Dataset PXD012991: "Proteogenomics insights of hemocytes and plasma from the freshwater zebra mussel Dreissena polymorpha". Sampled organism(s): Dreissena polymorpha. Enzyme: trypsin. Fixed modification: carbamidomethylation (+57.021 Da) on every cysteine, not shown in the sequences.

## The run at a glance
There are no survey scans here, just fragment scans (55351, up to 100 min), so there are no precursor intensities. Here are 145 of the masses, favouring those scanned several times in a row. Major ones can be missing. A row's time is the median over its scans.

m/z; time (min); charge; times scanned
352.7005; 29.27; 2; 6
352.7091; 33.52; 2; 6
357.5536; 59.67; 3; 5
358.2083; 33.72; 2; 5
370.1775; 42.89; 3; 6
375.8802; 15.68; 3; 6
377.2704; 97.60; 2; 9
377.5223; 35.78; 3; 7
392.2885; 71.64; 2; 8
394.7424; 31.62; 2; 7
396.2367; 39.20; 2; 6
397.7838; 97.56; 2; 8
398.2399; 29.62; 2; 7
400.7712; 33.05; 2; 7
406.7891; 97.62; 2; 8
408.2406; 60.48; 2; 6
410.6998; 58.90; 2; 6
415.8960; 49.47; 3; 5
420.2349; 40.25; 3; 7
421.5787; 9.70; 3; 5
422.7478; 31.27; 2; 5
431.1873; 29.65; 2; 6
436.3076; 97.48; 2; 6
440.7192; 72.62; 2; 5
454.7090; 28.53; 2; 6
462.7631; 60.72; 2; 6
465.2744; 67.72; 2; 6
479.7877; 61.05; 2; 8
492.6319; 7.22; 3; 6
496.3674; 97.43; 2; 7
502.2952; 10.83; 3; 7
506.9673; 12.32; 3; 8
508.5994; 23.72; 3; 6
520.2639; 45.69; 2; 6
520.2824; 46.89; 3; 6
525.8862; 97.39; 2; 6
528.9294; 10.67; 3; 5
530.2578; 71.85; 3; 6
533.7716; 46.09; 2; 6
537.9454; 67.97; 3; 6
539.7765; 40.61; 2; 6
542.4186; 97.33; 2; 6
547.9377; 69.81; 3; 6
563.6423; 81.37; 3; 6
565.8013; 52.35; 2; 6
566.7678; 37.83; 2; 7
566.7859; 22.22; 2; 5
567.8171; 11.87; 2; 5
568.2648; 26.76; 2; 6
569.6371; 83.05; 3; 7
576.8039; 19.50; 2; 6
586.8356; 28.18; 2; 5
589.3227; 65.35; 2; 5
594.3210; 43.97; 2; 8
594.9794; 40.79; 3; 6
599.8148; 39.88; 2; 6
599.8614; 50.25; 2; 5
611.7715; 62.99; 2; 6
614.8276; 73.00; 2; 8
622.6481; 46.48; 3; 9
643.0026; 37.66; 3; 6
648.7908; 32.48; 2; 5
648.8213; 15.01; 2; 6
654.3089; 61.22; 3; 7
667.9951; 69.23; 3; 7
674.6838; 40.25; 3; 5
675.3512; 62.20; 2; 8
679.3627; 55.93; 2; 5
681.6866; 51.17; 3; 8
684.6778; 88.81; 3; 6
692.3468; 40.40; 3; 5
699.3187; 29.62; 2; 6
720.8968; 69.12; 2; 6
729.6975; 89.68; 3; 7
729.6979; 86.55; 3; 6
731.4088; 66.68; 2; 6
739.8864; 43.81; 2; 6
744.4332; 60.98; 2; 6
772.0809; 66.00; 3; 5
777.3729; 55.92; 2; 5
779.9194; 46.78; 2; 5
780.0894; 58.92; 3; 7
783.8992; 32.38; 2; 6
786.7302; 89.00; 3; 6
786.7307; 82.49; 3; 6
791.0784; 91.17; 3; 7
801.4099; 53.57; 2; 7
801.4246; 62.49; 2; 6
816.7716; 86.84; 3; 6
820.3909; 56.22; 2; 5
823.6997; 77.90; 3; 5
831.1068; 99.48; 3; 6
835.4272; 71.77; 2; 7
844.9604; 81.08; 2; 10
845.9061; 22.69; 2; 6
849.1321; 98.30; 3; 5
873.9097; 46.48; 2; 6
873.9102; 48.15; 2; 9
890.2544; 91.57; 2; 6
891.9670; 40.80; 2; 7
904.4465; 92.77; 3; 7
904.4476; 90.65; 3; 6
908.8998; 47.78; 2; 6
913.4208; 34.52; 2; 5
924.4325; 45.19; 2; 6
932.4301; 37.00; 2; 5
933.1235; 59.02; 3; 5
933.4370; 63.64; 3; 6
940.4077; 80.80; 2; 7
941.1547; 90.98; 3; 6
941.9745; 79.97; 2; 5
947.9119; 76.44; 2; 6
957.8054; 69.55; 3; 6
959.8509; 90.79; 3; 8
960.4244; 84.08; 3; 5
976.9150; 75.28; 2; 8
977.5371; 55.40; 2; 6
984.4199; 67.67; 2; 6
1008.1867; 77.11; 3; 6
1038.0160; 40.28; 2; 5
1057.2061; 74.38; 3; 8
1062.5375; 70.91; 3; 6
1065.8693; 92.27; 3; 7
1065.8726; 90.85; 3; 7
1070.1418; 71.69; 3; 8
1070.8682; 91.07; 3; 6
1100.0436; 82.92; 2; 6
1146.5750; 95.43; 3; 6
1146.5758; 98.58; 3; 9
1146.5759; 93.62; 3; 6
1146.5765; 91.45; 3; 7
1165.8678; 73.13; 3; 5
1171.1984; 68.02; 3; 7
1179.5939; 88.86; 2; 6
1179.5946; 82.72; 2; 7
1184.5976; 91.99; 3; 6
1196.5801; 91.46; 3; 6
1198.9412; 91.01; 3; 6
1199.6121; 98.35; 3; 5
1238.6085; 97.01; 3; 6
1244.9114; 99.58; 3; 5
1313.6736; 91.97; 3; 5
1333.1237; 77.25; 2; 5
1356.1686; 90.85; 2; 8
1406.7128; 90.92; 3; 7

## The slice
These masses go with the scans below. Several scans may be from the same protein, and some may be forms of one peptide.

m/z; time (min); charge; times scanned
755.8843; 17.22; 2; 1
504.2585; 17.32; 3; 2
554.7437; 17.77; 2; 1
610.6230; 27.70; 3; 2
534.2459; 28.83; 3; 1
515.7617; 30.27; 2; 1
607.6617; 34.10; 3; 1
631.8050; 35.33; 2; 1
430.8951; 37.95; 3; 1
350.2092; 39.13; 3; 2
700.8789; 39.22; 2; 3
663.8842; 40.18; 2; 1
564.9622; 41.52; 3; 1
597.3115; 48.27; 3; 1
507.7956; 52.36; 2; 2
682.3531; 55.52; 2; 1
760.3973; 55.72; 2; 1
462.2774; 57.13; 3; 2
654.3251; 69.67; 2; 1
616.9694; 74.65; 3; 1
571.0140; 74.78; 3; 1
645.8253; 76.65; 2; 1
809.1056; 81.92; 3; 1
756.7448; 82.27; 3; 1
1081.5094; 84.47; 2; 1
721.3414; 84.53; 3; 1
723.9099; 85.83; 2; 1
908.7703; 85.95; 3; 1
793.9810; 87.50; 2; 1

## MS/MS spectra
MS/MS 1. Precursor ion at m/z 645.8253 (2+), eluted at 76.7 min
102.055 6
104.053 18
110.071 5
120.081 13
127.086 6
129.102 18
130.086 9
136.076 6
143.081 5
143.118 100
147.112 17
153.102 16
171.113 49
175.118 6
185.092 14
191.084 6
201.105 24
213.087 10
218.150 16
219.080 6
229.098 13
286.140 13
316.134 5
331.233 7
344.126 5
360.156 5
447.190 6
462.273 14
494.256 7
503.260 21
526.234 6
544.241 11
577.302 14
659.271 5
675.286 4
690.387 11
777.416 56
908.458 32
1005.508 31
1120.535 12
Peak labels: 104.053 = M immonium, 129.102 = y1-H2O, 130.086 = y1-NH3, 143.118 = a2, 147.112 = y1, 153.102 = b2-H2O, 171.113 = b2, 185.092 = internal DP-CO, 191.084 = internal MS-CO, 201.105 = internal PM-CO, 213.087 = internal DP, 218.150 = y2, 219.080 = internal MS, 229.098 = internal PM, 286.140 = b3, 316.134 = internal PMS, 331.233 = y3, 344.126 = internal DPM, 360.156 = internal LDM, 447.190 = internal MSLD, 462.273 = y4, 494.256 = y9-H2O 2+, 503.260 = y9 2+, 544.241 = internal PMSLD, 577.302 = y5, 675.286 = internal PMSLDM, 690.387 = y6, 777.416 = y7, 908.458 = y8, 1005.508 = y9, 1120.535 = y10
Ranking: {"GIDPMSLDMLAK": "99%"}

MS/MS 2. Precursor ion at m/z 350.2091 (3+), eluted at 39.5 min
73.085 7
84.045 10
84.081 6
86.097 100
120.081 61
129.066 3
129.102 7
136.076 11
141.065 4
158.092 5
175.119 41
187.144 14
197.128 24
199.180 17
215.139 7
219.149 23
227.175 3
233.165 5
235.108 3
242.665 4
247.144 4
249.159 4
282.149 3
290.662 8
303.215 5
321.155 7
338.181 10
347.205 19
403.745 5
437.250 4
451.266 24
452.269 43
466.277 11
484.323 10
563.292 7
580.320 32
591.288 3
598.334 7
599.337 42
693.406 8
Peak labels: 84.045 = E-H2O immonium, 84.081 = K-NH3 immonium, 86.097 = L/I immonium, 136.076 = Y immonium, 158.092 = y1-NH3, 175.119 = y1, 199.180 = internal LL-CO, 215.139 = a2, 227.175 = internal LL, 282.149 = y4-NH3 2+, 290.662 = y4 2+, 303.215 = y2, 347.205 = y5 2+, 403.745 = y6 2+, 466.277 = y3, 563.292 = y4-NH3, 580.320 = y4, 693.406 = y5
Ranking: {"ELLLNYKR": "99%"}

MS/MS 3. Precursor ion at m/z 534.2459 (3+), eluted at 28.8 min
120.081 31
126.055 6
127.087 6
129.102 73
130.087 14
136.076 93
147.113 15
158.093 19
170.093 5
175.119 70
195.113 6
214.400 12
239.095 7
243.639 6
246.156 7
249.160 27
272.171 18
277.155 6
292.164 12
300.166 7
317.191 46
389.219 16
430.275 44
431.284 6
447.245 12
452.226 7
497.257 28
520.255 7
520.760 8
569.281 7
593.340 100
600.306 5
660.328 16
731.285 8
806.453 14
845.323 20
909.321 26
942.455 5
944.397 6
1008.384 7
Peak labels: 136.076 = Y immonium, 158.093 = y1-NH3, 175.119 = y1, 246.156 = y2, 249.160 = internal YI-CO, 277.155 = internal YI, 300.166 = y3-NH3, 317.191 = y3, 430.275 = y4, 593.340 = y5, 806.453 = y8, 845.323 = b8-CH4SO, 909.321 = b8, 1008.384 = b9
Ranking: {"M(ox)RNM(ox)DDGGVYIAAR": "99%"}

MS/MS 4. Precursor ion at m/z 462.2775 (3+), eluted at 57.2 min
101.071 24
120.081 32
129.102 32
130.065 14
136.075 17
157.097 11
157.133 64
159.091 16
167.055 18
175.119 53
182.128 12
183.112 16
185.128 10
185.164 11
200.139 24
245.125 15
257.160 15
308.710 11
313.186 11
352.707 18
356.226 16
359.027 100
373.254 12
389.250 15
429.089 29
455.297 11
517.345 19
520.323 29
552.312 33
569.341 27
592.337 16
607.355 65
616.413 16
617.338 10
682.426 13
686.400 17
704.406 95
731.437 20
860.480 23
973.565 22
Peak labels: 101.071 = Q immonium, 157.133 = a2, 175.119 = y1, 185.128 = b2, 308.710 = y5 2+, 313.186 = b3, 389.250 = y3, 517.345 = y4, 592.337 = y10-NH3 2+, 616.413 = y5, 731.437 = y6, 860.480 = y7, 973.565 = y8
Ranking: {"ALQVLEDVKITR": "99%"}
Probable co-eluting peptide: KQVVNIPSFVVR, 3+, precursor 462.61. Ions: 257.160 = b2, 356.226 = b3, 373.254 = y3, 455.297 = b4, 520.323 = y4, 569.341 = b5, 607.355 = y5, 682.426 = b6, 704.406 = y6

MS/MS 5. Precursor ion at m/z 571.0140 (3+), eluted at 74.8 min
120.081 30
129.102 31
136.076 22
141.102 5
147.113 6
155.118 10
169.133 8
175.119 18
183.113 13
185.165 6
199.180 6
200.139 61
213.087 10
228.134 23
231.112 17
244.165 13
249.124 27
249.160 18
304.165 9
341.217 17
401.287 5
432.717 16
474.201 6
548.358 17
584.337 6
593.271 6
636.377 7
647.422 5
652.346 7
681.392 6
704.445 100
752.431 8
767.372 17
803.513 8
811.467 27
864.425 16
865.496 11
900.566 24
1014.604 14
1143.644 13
Peak labels: 120.081 = F immonium, 175.119 = y1, 200.139 = a2, 228.134 = b2, 304.165 = internal GVF, 341.217 = b3, 401.287 = y3, 548.358 = y4, 636.377 = y11 2+, 647.422 = y5, 704.445 = y6, 803.513 = y7, 811.467 = b7, 900.566 = y8, 1014.604 = y9, 1143.644 = y10
Ranking: {"NLLVKENPVGVFLIR": "99%"}

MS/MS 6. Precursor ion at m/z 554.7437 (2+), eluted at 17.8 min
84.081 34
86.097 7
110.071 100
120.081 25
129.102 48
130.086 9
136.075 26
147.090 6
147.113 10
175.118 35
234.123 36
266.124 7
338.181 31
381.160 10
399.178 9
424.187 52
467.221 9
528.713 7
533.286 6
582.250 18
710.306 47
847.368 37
Peak labels: 110.071 = H immonium, 120.081 = F immonium, 136.075 = Y immonium, 175.118 = y1, 234.123 = a2, 266.124 = internal HQ, 338.181 = y2, 399.178 = b3, 424.187 = y6 2+, 467.221 = y3, 582.250 = y4, 710.306 = y5, 847.368 = y6
Ranking: {"NFHQDEYR": "99%"}

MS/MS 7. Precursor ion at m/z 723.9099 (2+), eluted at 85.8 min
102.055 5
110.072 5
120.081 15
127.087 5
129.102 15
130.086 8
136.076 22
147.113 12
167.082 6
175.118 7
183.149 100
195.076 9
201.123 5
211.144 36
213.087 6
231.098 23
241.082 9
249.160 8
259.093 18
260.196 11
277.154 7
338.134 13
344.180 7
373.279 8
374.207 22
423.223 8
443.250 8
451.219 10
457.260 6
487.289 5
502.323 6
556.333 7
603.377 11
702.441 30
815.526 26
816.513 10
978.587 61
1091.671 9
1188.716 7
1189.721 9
Peak labels: 102.055 = a1, 129.102 = y1-H2O, 130.086 = y1-NH3, 136.076 = Y immonium, 147.113 = y1, 183.149 = internal PI-CO, 201.123 = internal VT, 211.144 = internal PI, 231.098 = a2, 241.082 = b2-H2O, 249.160 = internal IY-CO, 259.093 = b2, 260.196 = y2, 277.154 = internal IY, 338.134 = b3-H2O, 344.180 = internal TEL, 373.279 = y3, 374.207 = internal PIY, 443.250 = internal IVTE, 451.219 = b4-H2O, 487.289 = internal PIYI, 502.323 = y4, 603.377 = y5, 702.441 = y6, 815.526 = y7, 978.587 = y8, 1091.671 = y9, 1188.716 = y10, 1189.721 = y10 isotope
Ranking: {"EEPIYIVTELLK": "99%"}

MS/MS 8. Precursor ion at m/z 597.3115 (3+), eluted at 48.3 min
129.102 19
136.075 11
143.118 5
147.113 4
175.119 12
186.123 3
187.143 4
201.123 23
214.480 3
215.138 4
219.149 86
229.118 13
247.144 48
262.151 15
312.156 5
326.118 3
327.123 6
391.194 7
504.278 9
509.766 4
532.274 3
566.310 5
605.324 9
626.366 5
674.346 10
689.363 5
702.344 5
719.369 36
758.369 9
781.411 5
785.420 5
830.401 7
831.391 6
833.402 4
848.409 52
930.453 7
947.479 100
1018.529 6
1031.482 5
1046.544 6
Peak labels: 175.119 = y1, 201.123 = a2, 229.118 = b2, 312.156 = b3-H2O, 509.766 = y10 2+, 566.310 = y11 2+, 674.346 = y13 2+, 781.411 = y15 2+, 833.402 = y8, 1018.529 = y10
Ranking: {"DLTLTDIGKDAETKGGR": "90%"}

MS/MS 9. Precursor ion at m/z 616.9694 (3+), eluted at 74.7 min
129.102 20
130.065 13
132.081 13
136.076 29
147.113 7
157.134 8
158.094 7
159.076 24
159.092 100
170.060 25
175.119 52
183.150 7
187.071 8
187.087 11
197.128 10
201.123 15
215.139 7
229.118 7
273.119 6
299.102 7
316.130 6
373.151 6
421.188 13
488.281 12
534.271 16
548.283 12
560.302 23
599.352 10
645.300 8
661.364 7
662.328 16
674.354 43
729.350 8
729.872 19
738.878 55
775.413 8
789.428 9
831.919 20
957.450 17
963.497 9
Peak labels: 158.094 = y1-NH3, 159.076 = a2, 159.092 = W immonium, 175.119 = y1, 187.071 = b2, 197.128 = internal TL-H2O, 201.123 = internal ID-CO, 215.139 = internal TL, 229.118 = internal ID, 273.119 = y2-NH3, 316.130 = internal WE, 373.151 = b3, 421.188 = y3, 534.271 = y4, 560.302 = y9 2+, 645.300 = y5-NH3, 662.328 = y5, 674.354 = y11 2+, 729.872 = y12-H2O 2+, 738.878 = y12 2+, 775.413 = y6, 831.919 = y13 2+, 963.497 = y8
Ranking: {"DAWEIDRSTLQLMDR": "99%"}

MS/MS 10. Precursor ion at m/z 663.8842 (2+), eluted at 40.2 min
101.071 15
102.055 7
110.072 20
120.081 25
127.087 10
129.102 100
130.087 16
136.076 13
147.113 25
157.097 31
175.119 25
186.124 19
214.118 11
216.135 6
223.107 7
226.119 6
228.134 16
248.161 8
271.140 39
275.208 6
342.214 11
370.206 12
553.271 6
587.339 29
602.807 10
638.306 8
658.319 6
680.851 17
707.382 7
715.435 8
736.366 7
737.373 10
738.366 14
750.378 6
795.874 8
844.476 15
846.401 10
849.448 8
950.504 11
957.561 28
Peak labels: 102.055 = E immonium, 129.102 = a2, 130.087 = y1-NH3, 147.113 = y1, 157.097 = b2, 186.124 = internal VN-CO, 214.118 = internal VN, 248.161 = y2, 271.140 = b3, 342.214 = a4, 370.206 = b4, 587.339 = y5, 715.435 = y6, 844.476 = y7, 957.561 = y8
Ranking: {"GVNVLEKPELTK": "99%"}

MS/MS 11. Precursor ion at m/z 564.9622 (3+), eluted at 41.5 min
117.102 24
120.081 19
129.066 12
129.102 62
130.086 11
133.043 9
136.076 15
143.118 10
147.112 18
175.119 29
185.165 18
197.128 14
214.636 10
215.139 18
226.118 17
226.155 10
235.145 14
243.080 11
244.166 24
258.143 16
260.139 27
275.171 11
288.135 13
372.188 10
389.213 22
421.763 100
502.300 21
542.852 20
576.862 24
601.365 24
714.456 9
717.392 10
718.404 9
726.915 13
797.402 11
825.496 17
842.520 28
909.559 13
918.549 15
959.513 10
Peak labels: 120.081 = F immonium, 129.102 = y1-H2O, 130.086 = y1-NH3, 133.043 = C(cam) immonium, 147.112 = y1, 258.143 = y2-NH3, 275.171 = y2, 372.188 = y3-NH3, 389.213 = y3, 502.300 = y4, 601.365 = y5, 714.456 = y6, 717.392 = y13 2+, 797.402 = y14 2+, 918.549 = y8
Ranking: {"VCDGTNKGFIVINQK": "99%"}

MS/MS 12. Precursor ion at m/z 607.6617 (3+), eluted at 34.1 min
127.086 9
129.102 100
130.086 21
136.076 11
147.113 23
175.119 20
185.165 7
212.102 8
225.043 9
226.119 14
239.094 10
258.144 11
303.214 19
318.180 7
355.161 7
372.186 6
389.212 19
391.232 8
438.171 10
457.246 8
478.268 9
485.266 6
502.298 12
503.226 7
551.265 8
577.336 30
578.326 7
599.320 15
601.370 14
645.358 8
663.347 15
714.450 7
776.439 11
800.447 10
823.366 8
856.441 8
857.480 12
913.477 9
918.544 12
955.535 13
Compared with scan 11, the neutral mass is about 128.10 Da heavier. Shared peaks include that scan's y1, y3, y4, y5, y6 and y8.
Peak labels: 129.102 = y1-H2O, 130.086 = y1-NH3, 147.113 = y1, 258.144 = y2-NH3, 318.180 = internal GFI, 372.186 = y3-NH3, 389.212 = y3, 485.266 = y4-NH3, 502.298 = y4, 503.226 = b4, 601.370 = y5, 714.450 = y6, 918.544 = y8
Ranking: {"KVCDGTNKGFIVINQK": "90%"}

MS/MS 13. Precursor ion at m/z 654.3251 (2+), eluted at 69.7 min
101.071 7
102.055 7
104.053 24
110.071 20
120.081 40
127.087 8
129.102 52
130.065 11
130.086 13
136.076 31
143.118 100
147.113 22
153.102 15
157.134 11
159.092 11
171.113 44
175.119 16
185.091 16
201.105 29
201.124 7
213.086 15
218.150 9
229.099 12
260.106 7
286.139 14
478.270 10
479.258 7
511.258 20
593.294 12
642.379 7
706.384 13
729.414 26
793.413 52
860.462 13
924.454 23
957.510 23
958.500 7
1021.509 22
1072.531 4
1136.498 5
Peak labels: 104.053 = M immonium, 129.102 = y1-H2O, 130.086 = y1-NH3, 143.118 = a2, 147.113 = y1, 153.102 = b2-H2O, 171.113 = b2, 185.091 = internal DP-CO, 201.105 = internal PM-CO, 201.124 = y2-NH3, 213.086 = internal DP, 218.150 = y2, 229.099 = internal PM, 286.139 = b3, 478.270 = y4, 479.258 = y9-CH4SO 2+, 511.258 = y9 2+, 593.294 = y5, 642.379 = y6-CH4SO, 706.384 = y6, 729.414 = y7-CH4SO, 793.413 = y7, 924.454 = y8, 957.510 = y9-CH4SO, 1021.509 = y9, 1072.531 = y10-CH4SO
Ranking: {"GIDPMSLDM(ox)LAK as its M+1 isotope": "99%"}

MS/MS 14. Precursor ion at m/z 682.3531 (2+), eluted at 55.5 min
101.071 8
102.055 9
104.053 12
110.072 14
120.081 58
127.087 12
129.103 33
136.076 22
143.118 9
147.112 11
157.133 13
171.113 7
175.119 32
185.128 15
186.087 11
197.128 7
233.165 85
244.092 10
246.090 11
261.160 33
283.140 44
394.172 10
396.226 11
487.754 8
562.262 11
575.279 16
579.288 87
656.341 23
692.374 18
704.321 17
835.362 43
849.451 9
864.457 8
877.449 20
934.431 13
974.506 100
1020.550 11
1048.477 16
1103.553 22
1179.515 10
Peak labels: 101.071 = Q immonium, 102.055 = E immonium, 120.081 = F immonium, 136.076 = Y immonium, 175.119 = y1, 186.087 = internal GQ, 233.165 = a2, 261.160 = b2, 283.140 = internal PGQ, 396.226 = internal PGQI, 487.754 = y9 2+, 562.262 = y5-NH3, 579.288 = y5, 692.374 = y6, 864.457 = b8-H2O, 877.449 = y8, 974.506 = y9, 1103.553 = y10
Ranking: {"FIEPGQIPSGYR": "99%"}

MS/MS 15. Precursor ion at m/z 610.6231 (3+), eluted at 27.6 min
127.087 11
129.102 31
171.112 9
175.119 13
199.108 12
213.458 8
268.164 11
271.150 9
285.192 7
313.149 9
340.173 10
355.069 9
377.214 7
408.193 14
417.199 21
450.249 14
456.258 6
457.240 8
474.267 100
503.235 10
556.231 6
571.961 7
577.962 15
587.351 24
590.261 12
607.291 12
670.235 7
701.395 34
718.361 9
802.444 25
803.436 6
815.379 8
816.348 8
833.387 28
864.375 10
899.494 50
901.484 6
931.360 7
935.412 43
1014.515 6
Peak labels: 171.112 = internal PT-CO, 175.119 = y1, 199.108 = internal PT, 271.150 = b2, 313.149 = internal PTN, 340.173 = b3-H3PO4, 377.214 = y3, 417.199 = b7-H3PO4 2+, 450.249 = y8 2+, 456.258 = y4-H2O, 457.240 = y4-NH3, 474.267 = y4, 503.235 = b4-H3PO4, 556.231 = b9-H2O 2+, 577.962 = p-H3PO4 3+, 587.351 = y5, 590.261 = b5-H3PO4, 670.235 = b5-H2O, 701.395 = y6, 718.361 = b6-H3PO4, 802.444 = y7, 816.348 = b6, 833.387 = b7-H3PO4, 899.494 = y8, 931.360 = b7, 1014.515 = y9
Ranking: {"RNS(ph)YSKDPTNLPTTR": "95%"}

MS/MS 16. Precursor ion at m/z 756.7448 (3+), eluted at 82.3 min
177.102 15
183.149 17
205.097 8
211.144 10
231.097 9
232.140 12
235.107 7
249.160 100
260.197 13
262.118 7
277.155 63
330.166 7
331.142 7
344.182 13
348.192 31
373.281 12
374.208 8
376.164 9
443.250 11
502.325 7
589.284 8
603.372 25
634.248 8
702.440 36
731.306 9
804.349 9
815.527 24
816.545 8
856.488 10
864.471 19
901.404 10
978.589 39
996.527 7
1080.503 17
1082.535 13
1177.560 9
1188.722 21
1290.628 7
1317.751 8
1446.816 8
Relative to scan 7, this peptide measures about 821.41 Da heavier. The peaks in common include that scan's y2, y3, y4, y5, y6, y7, y8 and y10. Shifted by that mass: scan 7's b2 to 1080.503 (b9 here).
Peak labels: 183.149 = internal PI-CO, 211.144 = internal PI, 231.097 = internal TE, 235.107 = internal YA, 249.160 = a2, 260.197 = y2, 277.155 = b2, 330.166 = internal VTE, 331.142 = internal AVC, 344.182 = internal TEL, 348.192 = b3, 373.281 = y3, 374.208 = internal PIY, 376.164 = internal CSK, 443.250 = internal IVTE, 502.325 = y4, 589.284 = b10 2+, 603.372 = y5, 702.440 = y6, 815.527 = y7, 978.589 = y8, 1080.503 = b9, 1177.560 = b10, 1188.722 = y10, 1290.628 = b11, 1446.816 = y12
Ranking: {"LYAVCSKEEPIYIVTELLK": "99%"}

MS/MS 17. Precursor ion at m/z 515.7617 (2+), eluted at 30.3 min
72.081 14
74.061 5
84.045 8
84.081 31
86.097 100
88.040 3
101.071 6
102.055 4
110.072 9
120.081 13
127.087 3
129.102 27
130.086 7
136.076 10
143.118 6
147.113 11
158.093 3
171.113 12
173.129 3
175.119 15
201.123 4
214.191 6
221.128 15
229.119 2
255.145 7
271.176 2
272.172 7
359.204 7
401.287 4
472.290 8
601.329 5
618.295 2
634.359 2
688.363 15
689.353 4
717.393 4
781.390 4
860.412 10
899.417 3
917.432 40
Peak labels: 84.045 = E-H2O immonium, 86.097 = L/I immonium, 88.040 = D immonium, 102.055 = E immonium, 143.118 = a2, 158.093 = y1-NH3, 171.113 = b2, 173.129 = internal LS-CO, 175.119 = y1, 201.123 = internal LS, 255.145 = y2-NH3, 272.172 = y2, 359.204 = y3, 472.290 = y4, 601.329 = y5, 688.363 = y6, 860.412 = y8, 899.417 = y9-H2O, 917.432 = y9
Ranking: {"IGGDSELSPR": "99%"}

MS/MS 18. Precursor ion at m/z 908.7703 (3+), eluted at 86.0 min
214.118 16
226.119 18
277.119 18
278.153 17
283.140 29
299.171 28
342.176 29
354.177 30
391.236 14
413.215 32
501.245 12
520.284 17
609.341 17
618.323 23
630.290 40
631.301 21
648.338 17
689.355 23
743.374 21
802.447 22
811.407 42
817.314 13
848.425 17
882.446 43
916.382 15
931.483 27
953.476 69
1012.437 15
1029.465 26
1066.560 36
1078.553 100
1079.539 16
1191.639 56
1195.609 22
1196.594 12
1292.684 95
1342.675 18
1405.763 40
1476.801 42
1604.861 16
Peak labels: 226.119 = internal PGA, 278.153 = y2, 283.140 = internal PGAG, 299.171 = b3, 354.177 = internal PGAGA, 391.236 = y3, 501.245 = internal PGAGAF, 520.284 = y4, 648.338 = y5, 811.407 = y6, 817.314 = b7, 848.425 = y16 2+, 882.446 = y7, 916.382 = b8, 953.476 = y8, 1012.437 = b9-NH3, 1029.465 = b9, 1066.560 = y9, 1195.609 = y10, 1342.675 = y11
Ranking: {"NAIEDNCVLPGAGAFEIAAYQELMK": "99%"}

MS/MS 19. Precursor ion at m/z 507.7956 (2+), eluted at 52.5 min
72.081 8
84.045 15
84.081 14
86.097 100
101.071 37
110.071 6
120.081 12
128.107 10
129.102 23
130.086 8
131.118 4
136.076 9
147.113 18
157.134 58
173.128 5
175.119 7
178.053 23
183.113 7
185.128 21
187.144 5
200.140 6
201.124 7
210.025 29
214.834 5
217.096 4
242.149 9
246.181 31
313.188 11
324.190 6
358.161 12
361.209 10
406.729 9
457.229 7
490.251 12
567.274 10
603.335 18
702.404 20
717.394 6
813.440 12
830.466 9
Relative to scan 4, the neutral mass is about 370.23 Da lighter. Recurring here: that scan's b2 and b3. Shifted by that mass: scan 4's y4 to 147.113 (y1 here), y5 to 246.181 (y2 here), y6 to 361.209 (y3 here), y7 to 490.251 (y4 here), y8 to 603.335 (y5 here).
Peak labels: 72.081 = V immonium, 84.045 = E-H2O immonium, 84.081 = K-NH3 immonium, 86.097 = L/I immonium, 101.071 = Q immonium, 129.102 = y1-H2O, 130.086 = y1-NH3, 147.113 = y1, 157.134 = a2, 185.128 = b2, 242.149 = internal LQ, 246.181 = y2, 313.188 = b3, 358.161 = internal LED, 361.209 = y3, 406.729 = y7-H2O 2+, 457.229 = internal VLED, 490.251 = y4, 603.335 = y5, 702.404 = y6, 813.440 = y7-NH3, 830.466 = y7
Ranking: {"ALQVLEDVK": "99%"}

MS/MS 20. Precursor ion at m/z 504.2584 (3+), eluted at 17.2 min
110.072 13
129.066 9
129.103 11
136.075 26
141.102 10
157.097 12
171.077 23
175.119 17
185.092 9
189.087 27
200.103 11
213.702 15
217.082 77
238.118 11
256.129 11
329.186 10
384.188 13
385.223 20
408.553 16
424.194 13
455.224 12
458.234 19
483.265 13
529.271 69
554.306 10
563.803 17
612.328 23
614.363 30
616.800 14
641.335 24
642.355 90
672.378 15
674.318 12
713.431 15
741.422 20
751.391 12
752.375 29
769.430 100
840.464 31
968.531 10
Peak labels: 175.119 = y1, 189.087 = a2, 217.082 = b2, 238.118 = internal APS-H2O, 256.129 = internal APS, 384.188 = internal PSAQ, 385.223 = y7 2+, 408.553 = y12 3+, 455.224 = internal PSAQA, 563.803 = y11 2+, 612.328 = y12 2+, 672.378 = y6, 769.430 = y7, 840.464 = y8, 968.531 = y9
Ranking: {"TDAPSAQAPSGPQKR": "99%"}

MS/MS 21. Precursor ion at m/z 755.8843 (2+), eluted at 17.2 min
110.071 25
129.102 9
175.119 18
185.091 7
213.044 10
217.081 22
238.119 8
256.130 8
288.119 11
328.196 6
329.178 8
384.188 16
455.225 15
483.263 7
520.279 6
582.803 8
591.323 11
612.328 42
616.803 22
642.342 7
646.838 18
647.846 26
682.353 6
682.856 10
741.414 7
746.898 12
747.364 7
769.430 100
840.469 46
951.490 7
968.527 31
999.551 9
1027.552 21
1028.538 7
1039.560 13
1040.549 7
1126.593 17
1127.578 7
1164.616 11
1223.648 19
Same neutral mass as scan 20, in a different charge state and at about the same time. Shared peaks include scan 20's b2, y1, y7, y8, y9 and y12 2+.
Peak labels: 175.119 = y1, 185.091 = internal PS, 217.081 = b2, 238.119 = internal APS-H2O, 256.130 = internal APS, 288.119 = b3, 384.188 = internal PSAQ, 455.225 = internal PSAQA, 612.328 = y12 2+, 647.846 = y13 2+, 747.364 = p-NH3 2+, 769.430 = y7, 840.469 = y8, 968.527 = y9, 1039.560 = y10, 1126.593 = y11, 1223.648 = y12
Ranking: {"TDAPSAQAPSGPQKR": "99%"}

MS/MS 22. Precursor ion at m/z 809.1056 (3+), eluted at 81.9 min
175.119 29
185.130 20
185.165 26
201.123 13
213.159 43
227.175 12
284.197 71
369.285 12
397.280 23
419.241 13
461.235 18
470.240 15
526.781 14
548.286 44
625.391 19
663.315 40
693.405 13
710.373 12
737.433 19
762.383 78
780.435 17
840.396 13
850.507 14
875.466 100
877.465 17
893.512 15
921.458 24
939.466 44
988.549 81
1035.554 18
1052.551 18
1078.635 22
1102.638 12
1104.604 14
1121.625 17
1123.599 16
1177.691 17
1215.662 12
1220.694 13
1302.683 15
Peak labels: 175.119 = y1, 185.130 = internal IA, 185.165 = internal VI-CO, 201.123 = internal TV, 213.159 = internal VI, 227.175 = internal LL, 284.197 = internal VIA, 419.241 = y3, 461.235 = b8-H2O 2+, 470.240 = b8 2+, 526.781 = b9 2+, 548.286 = y4, 663.315 = y5, 710.373 = b13-H2O 2+, 762.383 = y6, 840.396 = b7, 875.466 = y7, 921.458 = b8-H2O, 939.466 = b8, 988.549 = y8, 1052.551 = b9, 1123.599 = b10, 1215.662 = y10
Ranking: {"QLLHSCTVIASNLLLVDEIMR": "99%"}

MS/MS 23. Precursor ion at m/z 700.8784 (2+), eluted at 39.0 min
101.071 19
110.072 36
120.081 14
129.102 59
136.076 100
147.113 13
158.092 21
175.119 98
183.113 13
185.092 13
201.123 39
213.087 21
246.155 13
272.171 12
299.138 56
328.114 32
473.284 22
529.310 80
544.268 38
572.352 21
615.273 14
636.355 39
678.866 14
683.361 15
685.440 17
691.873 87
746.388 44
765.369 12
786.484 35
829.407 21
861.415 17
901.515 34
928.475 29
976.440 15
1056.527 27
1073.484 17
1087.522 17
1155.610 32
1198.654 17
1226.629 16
Peak labels: 101.071 = Q immonium, 158.092 = y1-NH3, 175.119 = y1, 201.123 = a2, 246.155 = y2, 473.284 = y4, 529.310 = y9 2+, 572.352 = y5, 615.273 = b5, 636.355 = y11 2+, 685.440 = y6, 691.873 = p-H2O 2+, 786.484 = y7, 829.407 = b7, 901.515 = y8, 928.475 = b8, 1056.527 = b9, 1155.610 = b10, 1226.629 = b11
Ranking: {"EVDRDTLVQVAR": "99%"}

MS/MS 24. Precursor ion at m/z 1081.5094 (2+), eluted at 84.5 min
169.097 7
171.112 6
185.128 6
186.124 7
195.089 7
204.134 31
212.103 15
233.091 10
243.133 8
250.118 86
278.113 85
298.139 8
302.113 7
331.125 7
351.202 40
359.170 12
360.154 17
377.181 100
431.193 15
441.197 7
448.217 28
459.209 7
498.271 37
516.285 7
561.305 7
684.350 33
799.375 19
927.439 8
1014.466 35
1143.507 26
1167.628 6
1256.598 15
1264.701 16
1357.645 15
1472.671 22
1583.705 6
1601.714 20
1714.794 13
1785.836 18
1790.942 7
Peak labels: 171.112 = internal VA, 185.128 = internal AL, 186.124 = y2-H2O, 204.134 = y2, 243.133 = internal LE, 250.118 = a2, 278.113 = b2, 302.113 = internal DW, 331.125 = internal SQD, 351.202 = y3, 359.170 = b3-H2O, 360.154 = b3-NH3, 377.181 = b3, 431.193 = b4-NH3, 448.217 = b4, 459.209 = internal LEDT, 498.271 = y4, 561.305 = b5, 684.350 = y5, 799.375 = y6, 927.439 = y7, 1014.466 = y8, 1143.507 = y9, 1256.598 = y10, 1357.645 = y11, 1472.671 = y12, 1583.705 = y13-H2O, 1601.714 = y13, 1714.794 = y14, 1785.836 = y15
Ranking: {"NYVALEDTLESQDWFFGK": "99%"}

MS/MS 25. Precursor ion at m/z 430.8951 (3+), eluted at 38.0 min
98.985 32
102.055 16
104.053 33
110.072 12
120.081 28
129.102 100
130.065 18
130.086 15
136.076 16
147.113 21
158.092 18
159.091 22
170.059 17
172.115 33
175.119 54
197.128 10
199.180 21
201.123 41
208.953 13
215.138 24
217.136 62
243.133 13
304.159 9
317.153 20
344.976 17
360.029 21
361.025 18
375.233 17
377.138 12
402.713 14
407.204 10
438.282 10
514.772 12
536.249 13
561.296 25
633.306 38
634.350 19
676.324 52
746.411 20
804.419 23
Peak labels: 102.055 = E immonium, 104.053 = M immonium, 158.092 = y1-NH3, 175.119 = y1, 217.136 = a2, 375.233 = y3, 402.713 = y7 2+, 514.772 = y9-H2O 2+, 561.296 = y5, 676.324 = y6, 804.419 = y7
Ranking: {"MIEIKDADTVR": "99%"}

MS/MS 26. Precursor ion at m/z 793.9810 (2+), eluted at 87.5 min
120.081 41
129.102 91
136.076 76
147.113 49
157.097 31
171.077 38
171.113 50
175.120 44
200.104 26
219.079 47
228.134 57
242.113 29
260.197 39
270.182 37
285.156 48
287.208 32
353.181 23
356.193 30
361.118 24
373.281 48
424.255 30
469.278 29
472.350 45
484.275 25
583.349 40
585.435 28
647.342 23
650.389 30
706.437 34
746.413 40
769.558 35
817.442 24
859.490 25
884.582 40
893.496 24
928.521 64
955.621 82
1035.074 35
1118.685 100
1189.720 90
Peak labels: 129.102 = y1-H2O, 136.076 = Y immonium, 147.113 = y1, 157.097 = internal GV, 171.113 = b2, 200.104 = internal QA, 228.134 = internal VQ, 260.197 = y2, 270.182 = b3, 285.156 = internal GVQ, 356.193 = internal GVQA, 373.281 = y3, 469.278 = b5, 472.350 = y4, 585.435 = y5, 650.389 = y12-H2O 2+, 769.558 = y7, 884.582 = y8, 955.621 = y9, 1118.685 = y10, 1189.720 = y11
Ranking: {"LGVQAYADALLVIIK": "99%"}

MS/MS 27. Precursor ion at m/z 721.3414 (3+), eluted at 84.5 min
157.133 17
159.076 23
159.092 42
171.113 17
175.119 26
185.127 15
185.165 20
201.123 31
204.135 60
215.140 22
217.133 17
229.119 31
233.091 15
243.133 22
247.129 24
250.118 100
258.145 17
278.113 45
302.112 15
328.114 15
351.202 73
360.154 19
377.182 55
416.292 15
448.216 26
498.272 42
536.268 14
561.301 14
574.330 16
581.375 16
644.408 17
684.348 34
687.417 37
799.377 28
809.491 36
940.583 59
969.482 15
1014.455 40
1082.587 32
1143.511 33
Same neutral mass as scan 24, at another charge and at about the same time. Recurring here: scan 24's b5, y2, y3, y4, y5, y6, y8 and y9.
Peak labels: 157.133 = internal AL-CO, 159.092 = W immonium, 171.113 = internal VA, 185.127 = internal AL, 204.135 = y2, 215.140 = internal TL, 243.133 = internal LE, 250.118 = a2, 278.113 = b2, 302.112 = internal DW, 351.202 = y3, 360.154 = b3-NH3, 377.182 = b3, 448.216 = b4, 498.272 = y4, 561.301 = b5, 684.348 = y5, 799.377 = y6, 1014.455 = y8, 1143.511 = y9
Ranking: {"NYVALEDTLESQDWFFGK": "99%"}

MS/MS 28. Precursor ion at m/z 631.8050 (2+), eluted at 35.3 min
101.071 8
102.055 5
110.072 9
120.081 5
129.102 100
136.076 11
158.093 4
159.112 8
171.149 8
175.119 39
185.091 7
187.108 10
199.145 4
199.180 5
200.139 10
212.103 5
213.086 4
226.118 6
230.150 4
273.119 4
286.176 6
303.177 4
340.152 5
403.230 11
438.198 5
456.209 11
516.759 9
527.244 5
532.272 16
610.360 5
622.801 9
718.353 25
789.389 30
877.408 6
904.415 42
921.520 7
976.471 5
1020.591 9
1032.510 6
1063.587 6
Peak labels: 102.055 = a1, 158.093 = y1-NH3, 175.119 = y1, 213.086 = b2-H2O, 230.150 = internal TK, 273.119 = y2-NH3, 403.230 = y3, 456.209 = b4-H2O, 516.759 = y8 2+, 527.244 = b5-H2O, 532.272 = y4, 622.801 = p-H2O 2+, 718.353 = y5, 789.389 = y6, 904.415 = y7, 1032.510 = y8
Ranking: {"ETKDAWEIDR": "99%"}

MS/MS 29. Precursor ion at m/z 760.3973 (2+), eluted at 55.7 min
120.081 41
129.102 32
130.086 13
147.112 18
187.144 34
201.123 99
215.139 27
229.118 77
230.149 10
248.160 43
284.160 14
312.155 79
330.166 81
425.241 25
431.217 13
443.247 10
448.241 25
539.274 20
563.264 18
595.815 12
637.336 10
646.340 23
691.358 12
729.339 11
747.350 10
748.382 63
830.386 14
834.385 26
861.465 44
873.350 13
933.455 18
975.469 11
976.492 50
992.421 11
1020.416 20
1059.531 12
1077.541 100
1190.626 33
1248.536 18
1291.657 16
Relative to scan 8, the neutral mass is about 270.13 Da lighter. Recurring here: scan 8's b2. Moved by the same mass, divided by the ion's charge: scan 8's y8 to 563.264 (y5 here), y10 to 748.382 (y7 here), y13 2+ to 539.274 (y10 2+ here), y15 2+ to 646.340 (y12 2+ here).
Peak labels: 129.102 = y1-H2O, 130.086 = y1-NH3, 147.112 = y1, 187.144 = internal LT-CO, 201.123 = a2, 215.139 = internal LT, 229.118 = b2, 230.149 = y2-H2O, 248.160 = y2, 312.155 = b3-H2O, 330.166 = b3, 425.241 = b4-H2O, 431.217 = y4-NH3, 443.247 = b4, 448.241 = y4, 539.274 = y10 2+, 563.264 = y5, 595.815 = y11 2+, 637.336 = y12-H2O 2+, 646.340 = y12 2+, 691.358 = y6, 748.382 = y7, 861.465 = y8, 976.492 = y9, 1059.531 = y10-H2O, 1077.541 = y10, 1190.626 = y11
Ranking: {"DLTLTDIGKDAETK": "99%"}

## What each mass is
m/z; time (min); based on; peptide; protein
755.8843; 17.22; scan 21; TDAPSAQAPSGPQKR; Tyrosine-protein kinase (A0A9D3Y9P6)
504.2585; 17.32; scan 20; TDAPSAQAPSGPQKR; Tyrosine-protein kinase (A0A9D3Y9P6)
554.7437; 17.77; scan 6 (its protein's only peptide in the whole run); NFHQDEYR; Uricase (A0A9D4J5L0) (rests on one peptide)
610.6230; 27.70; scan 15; RNS(ph)YSKDPTNLPTTR; Tyrosine-protein kinase (A0A9D3Y9P6)
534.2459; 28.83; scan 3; M(ox)RNM(ox)DDGGVYIAAR; Tyrosine-protein kinase (A0A9D3Y9P6)
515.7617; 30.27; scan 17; IGGDSELSPR; 6-phosphofructo-2-kinase domain-containing protein (A0A9D4MMB4)
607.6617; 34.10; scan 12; KVCDGTNKGFIVINQK; T-complex protein 1 subunit zeta (A0A9D4N4L4)
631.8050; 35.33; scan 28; ETKDAWEIDR; Tyrosine-protein kinase (A0A9D3Y9P6)
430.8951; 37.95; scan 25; MIEIKDADTVR; Uncharacterized protein (A0A9D4JPN1)
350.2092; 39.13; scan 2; ELLLNYKR; Uncharacterized protein (A0A9D4GPP2)
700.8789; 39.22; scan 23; EVDRDTLVQVAR; T-complex protein 1 subunit zeta (A0A9D4N4L4)
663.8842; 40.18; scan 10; GVNVLEKPELTK; Uncharacterized protein (A0A9D4GPP2)
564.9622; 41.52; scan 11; VCDGTNKGFIVINQK; T-complex protein 1 subunit zeta (A0A9D4N4L4)
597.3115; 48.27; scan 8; DLTLTDIGKDAETKGGR; Tyrosine-protein kinase (A0A9D3Y9P6)
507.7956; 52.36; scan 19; ALQVLEDVK; T-complex protein 1 subunit zeta (A0A9D4N4L4)
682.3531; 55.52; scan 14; FIEPGQIPSGYR; HMG box domain-containing protein (A0A9D4JNE9)
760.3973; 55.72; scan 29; DLTLTDIGKDAETK; Tyrosine-protein kinase (A0A9D3Y9P6)
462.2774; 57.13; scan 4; ALQVLEDVKITR; T-complex protein 1 subunit zeta (A0A9D4N4L4)
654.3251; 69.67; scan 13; GIDPMSLDM(ox)LAK as its M+1 isotope; T-complex protein 1 subunit zeta (A0A9D4N4L4)
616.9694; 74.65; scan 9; DAWEIDRSTLQLMDR; Tyrosine-protein kinase (A0A9D3Y9P6)
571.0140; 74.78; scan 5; NLLVKENPVGVFLIR; Tyrosine-protein kinase (A0A9D3Y9P6)
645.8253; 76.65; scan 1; GIDPMSLDMLAK; T-complex protein 1 subunit zeta (A0A9D4N4L4)
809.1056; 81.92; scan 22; QLLHSCTVIASNLLLVDEIMR; T-complex protein 1 subunit zeta (A0A9D4N4L4)
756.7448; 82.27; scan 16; LYAVCSKEEPIYIVTELLK; Tyrosine-protein kinase (A0A9D3Y9P6)
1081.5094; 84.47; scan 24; NYVALEDTLESQDWFFGK; Tyrosine-protein kinase (A0A9D3Y9P6)
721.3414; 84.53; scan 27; NYVALEDTLESQDWFFGK; Tyrosine-protein kinase (A0A9D3Y9P6)
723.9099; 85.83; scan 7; EEPIYIVTELLK; Tyrosine-protein kinase (A0A9D3Y9P6)
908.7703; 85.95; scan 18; NAIEDNCVLPGAGAFEIAAYQELMK; T-complex protein 1 subunit zeta (A0A9D4N4L4)
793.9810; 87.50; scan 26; LGVQAYADALLVIIK; T-complex protein 1 subunit zeta (A0A9D4N4L4)

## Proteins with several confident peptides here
- Scans 1, 4, 11, 12, 13, 18, 19, 22, 23 and 26: 9 peptides of T-complex protein 1 subunit zeta (DPMN_011215, A0A9D4N4L4). These scans cover residues 130-153, 280-307, 400-424, 435-449 and 503-523 of its 533 residues.
- Scans 2 and 10: 2 peptides of Uncharacterized protein (DPMN_120838, A0A9D4GPP2). These scans cover residues 101-120 of its 193 residues.
- Scans 3, 5, 7, 8, 9, 15, 16, 20, 21, 24, 27, 28 and 29: 11 peptides of Tyrosine-protein kinase (DPMN_083913, A0A9D3Y9P6). These scans cover residues 10-56, 113-130, 139-153, 184-197, 238-255 and 314-332 of its 486 residues.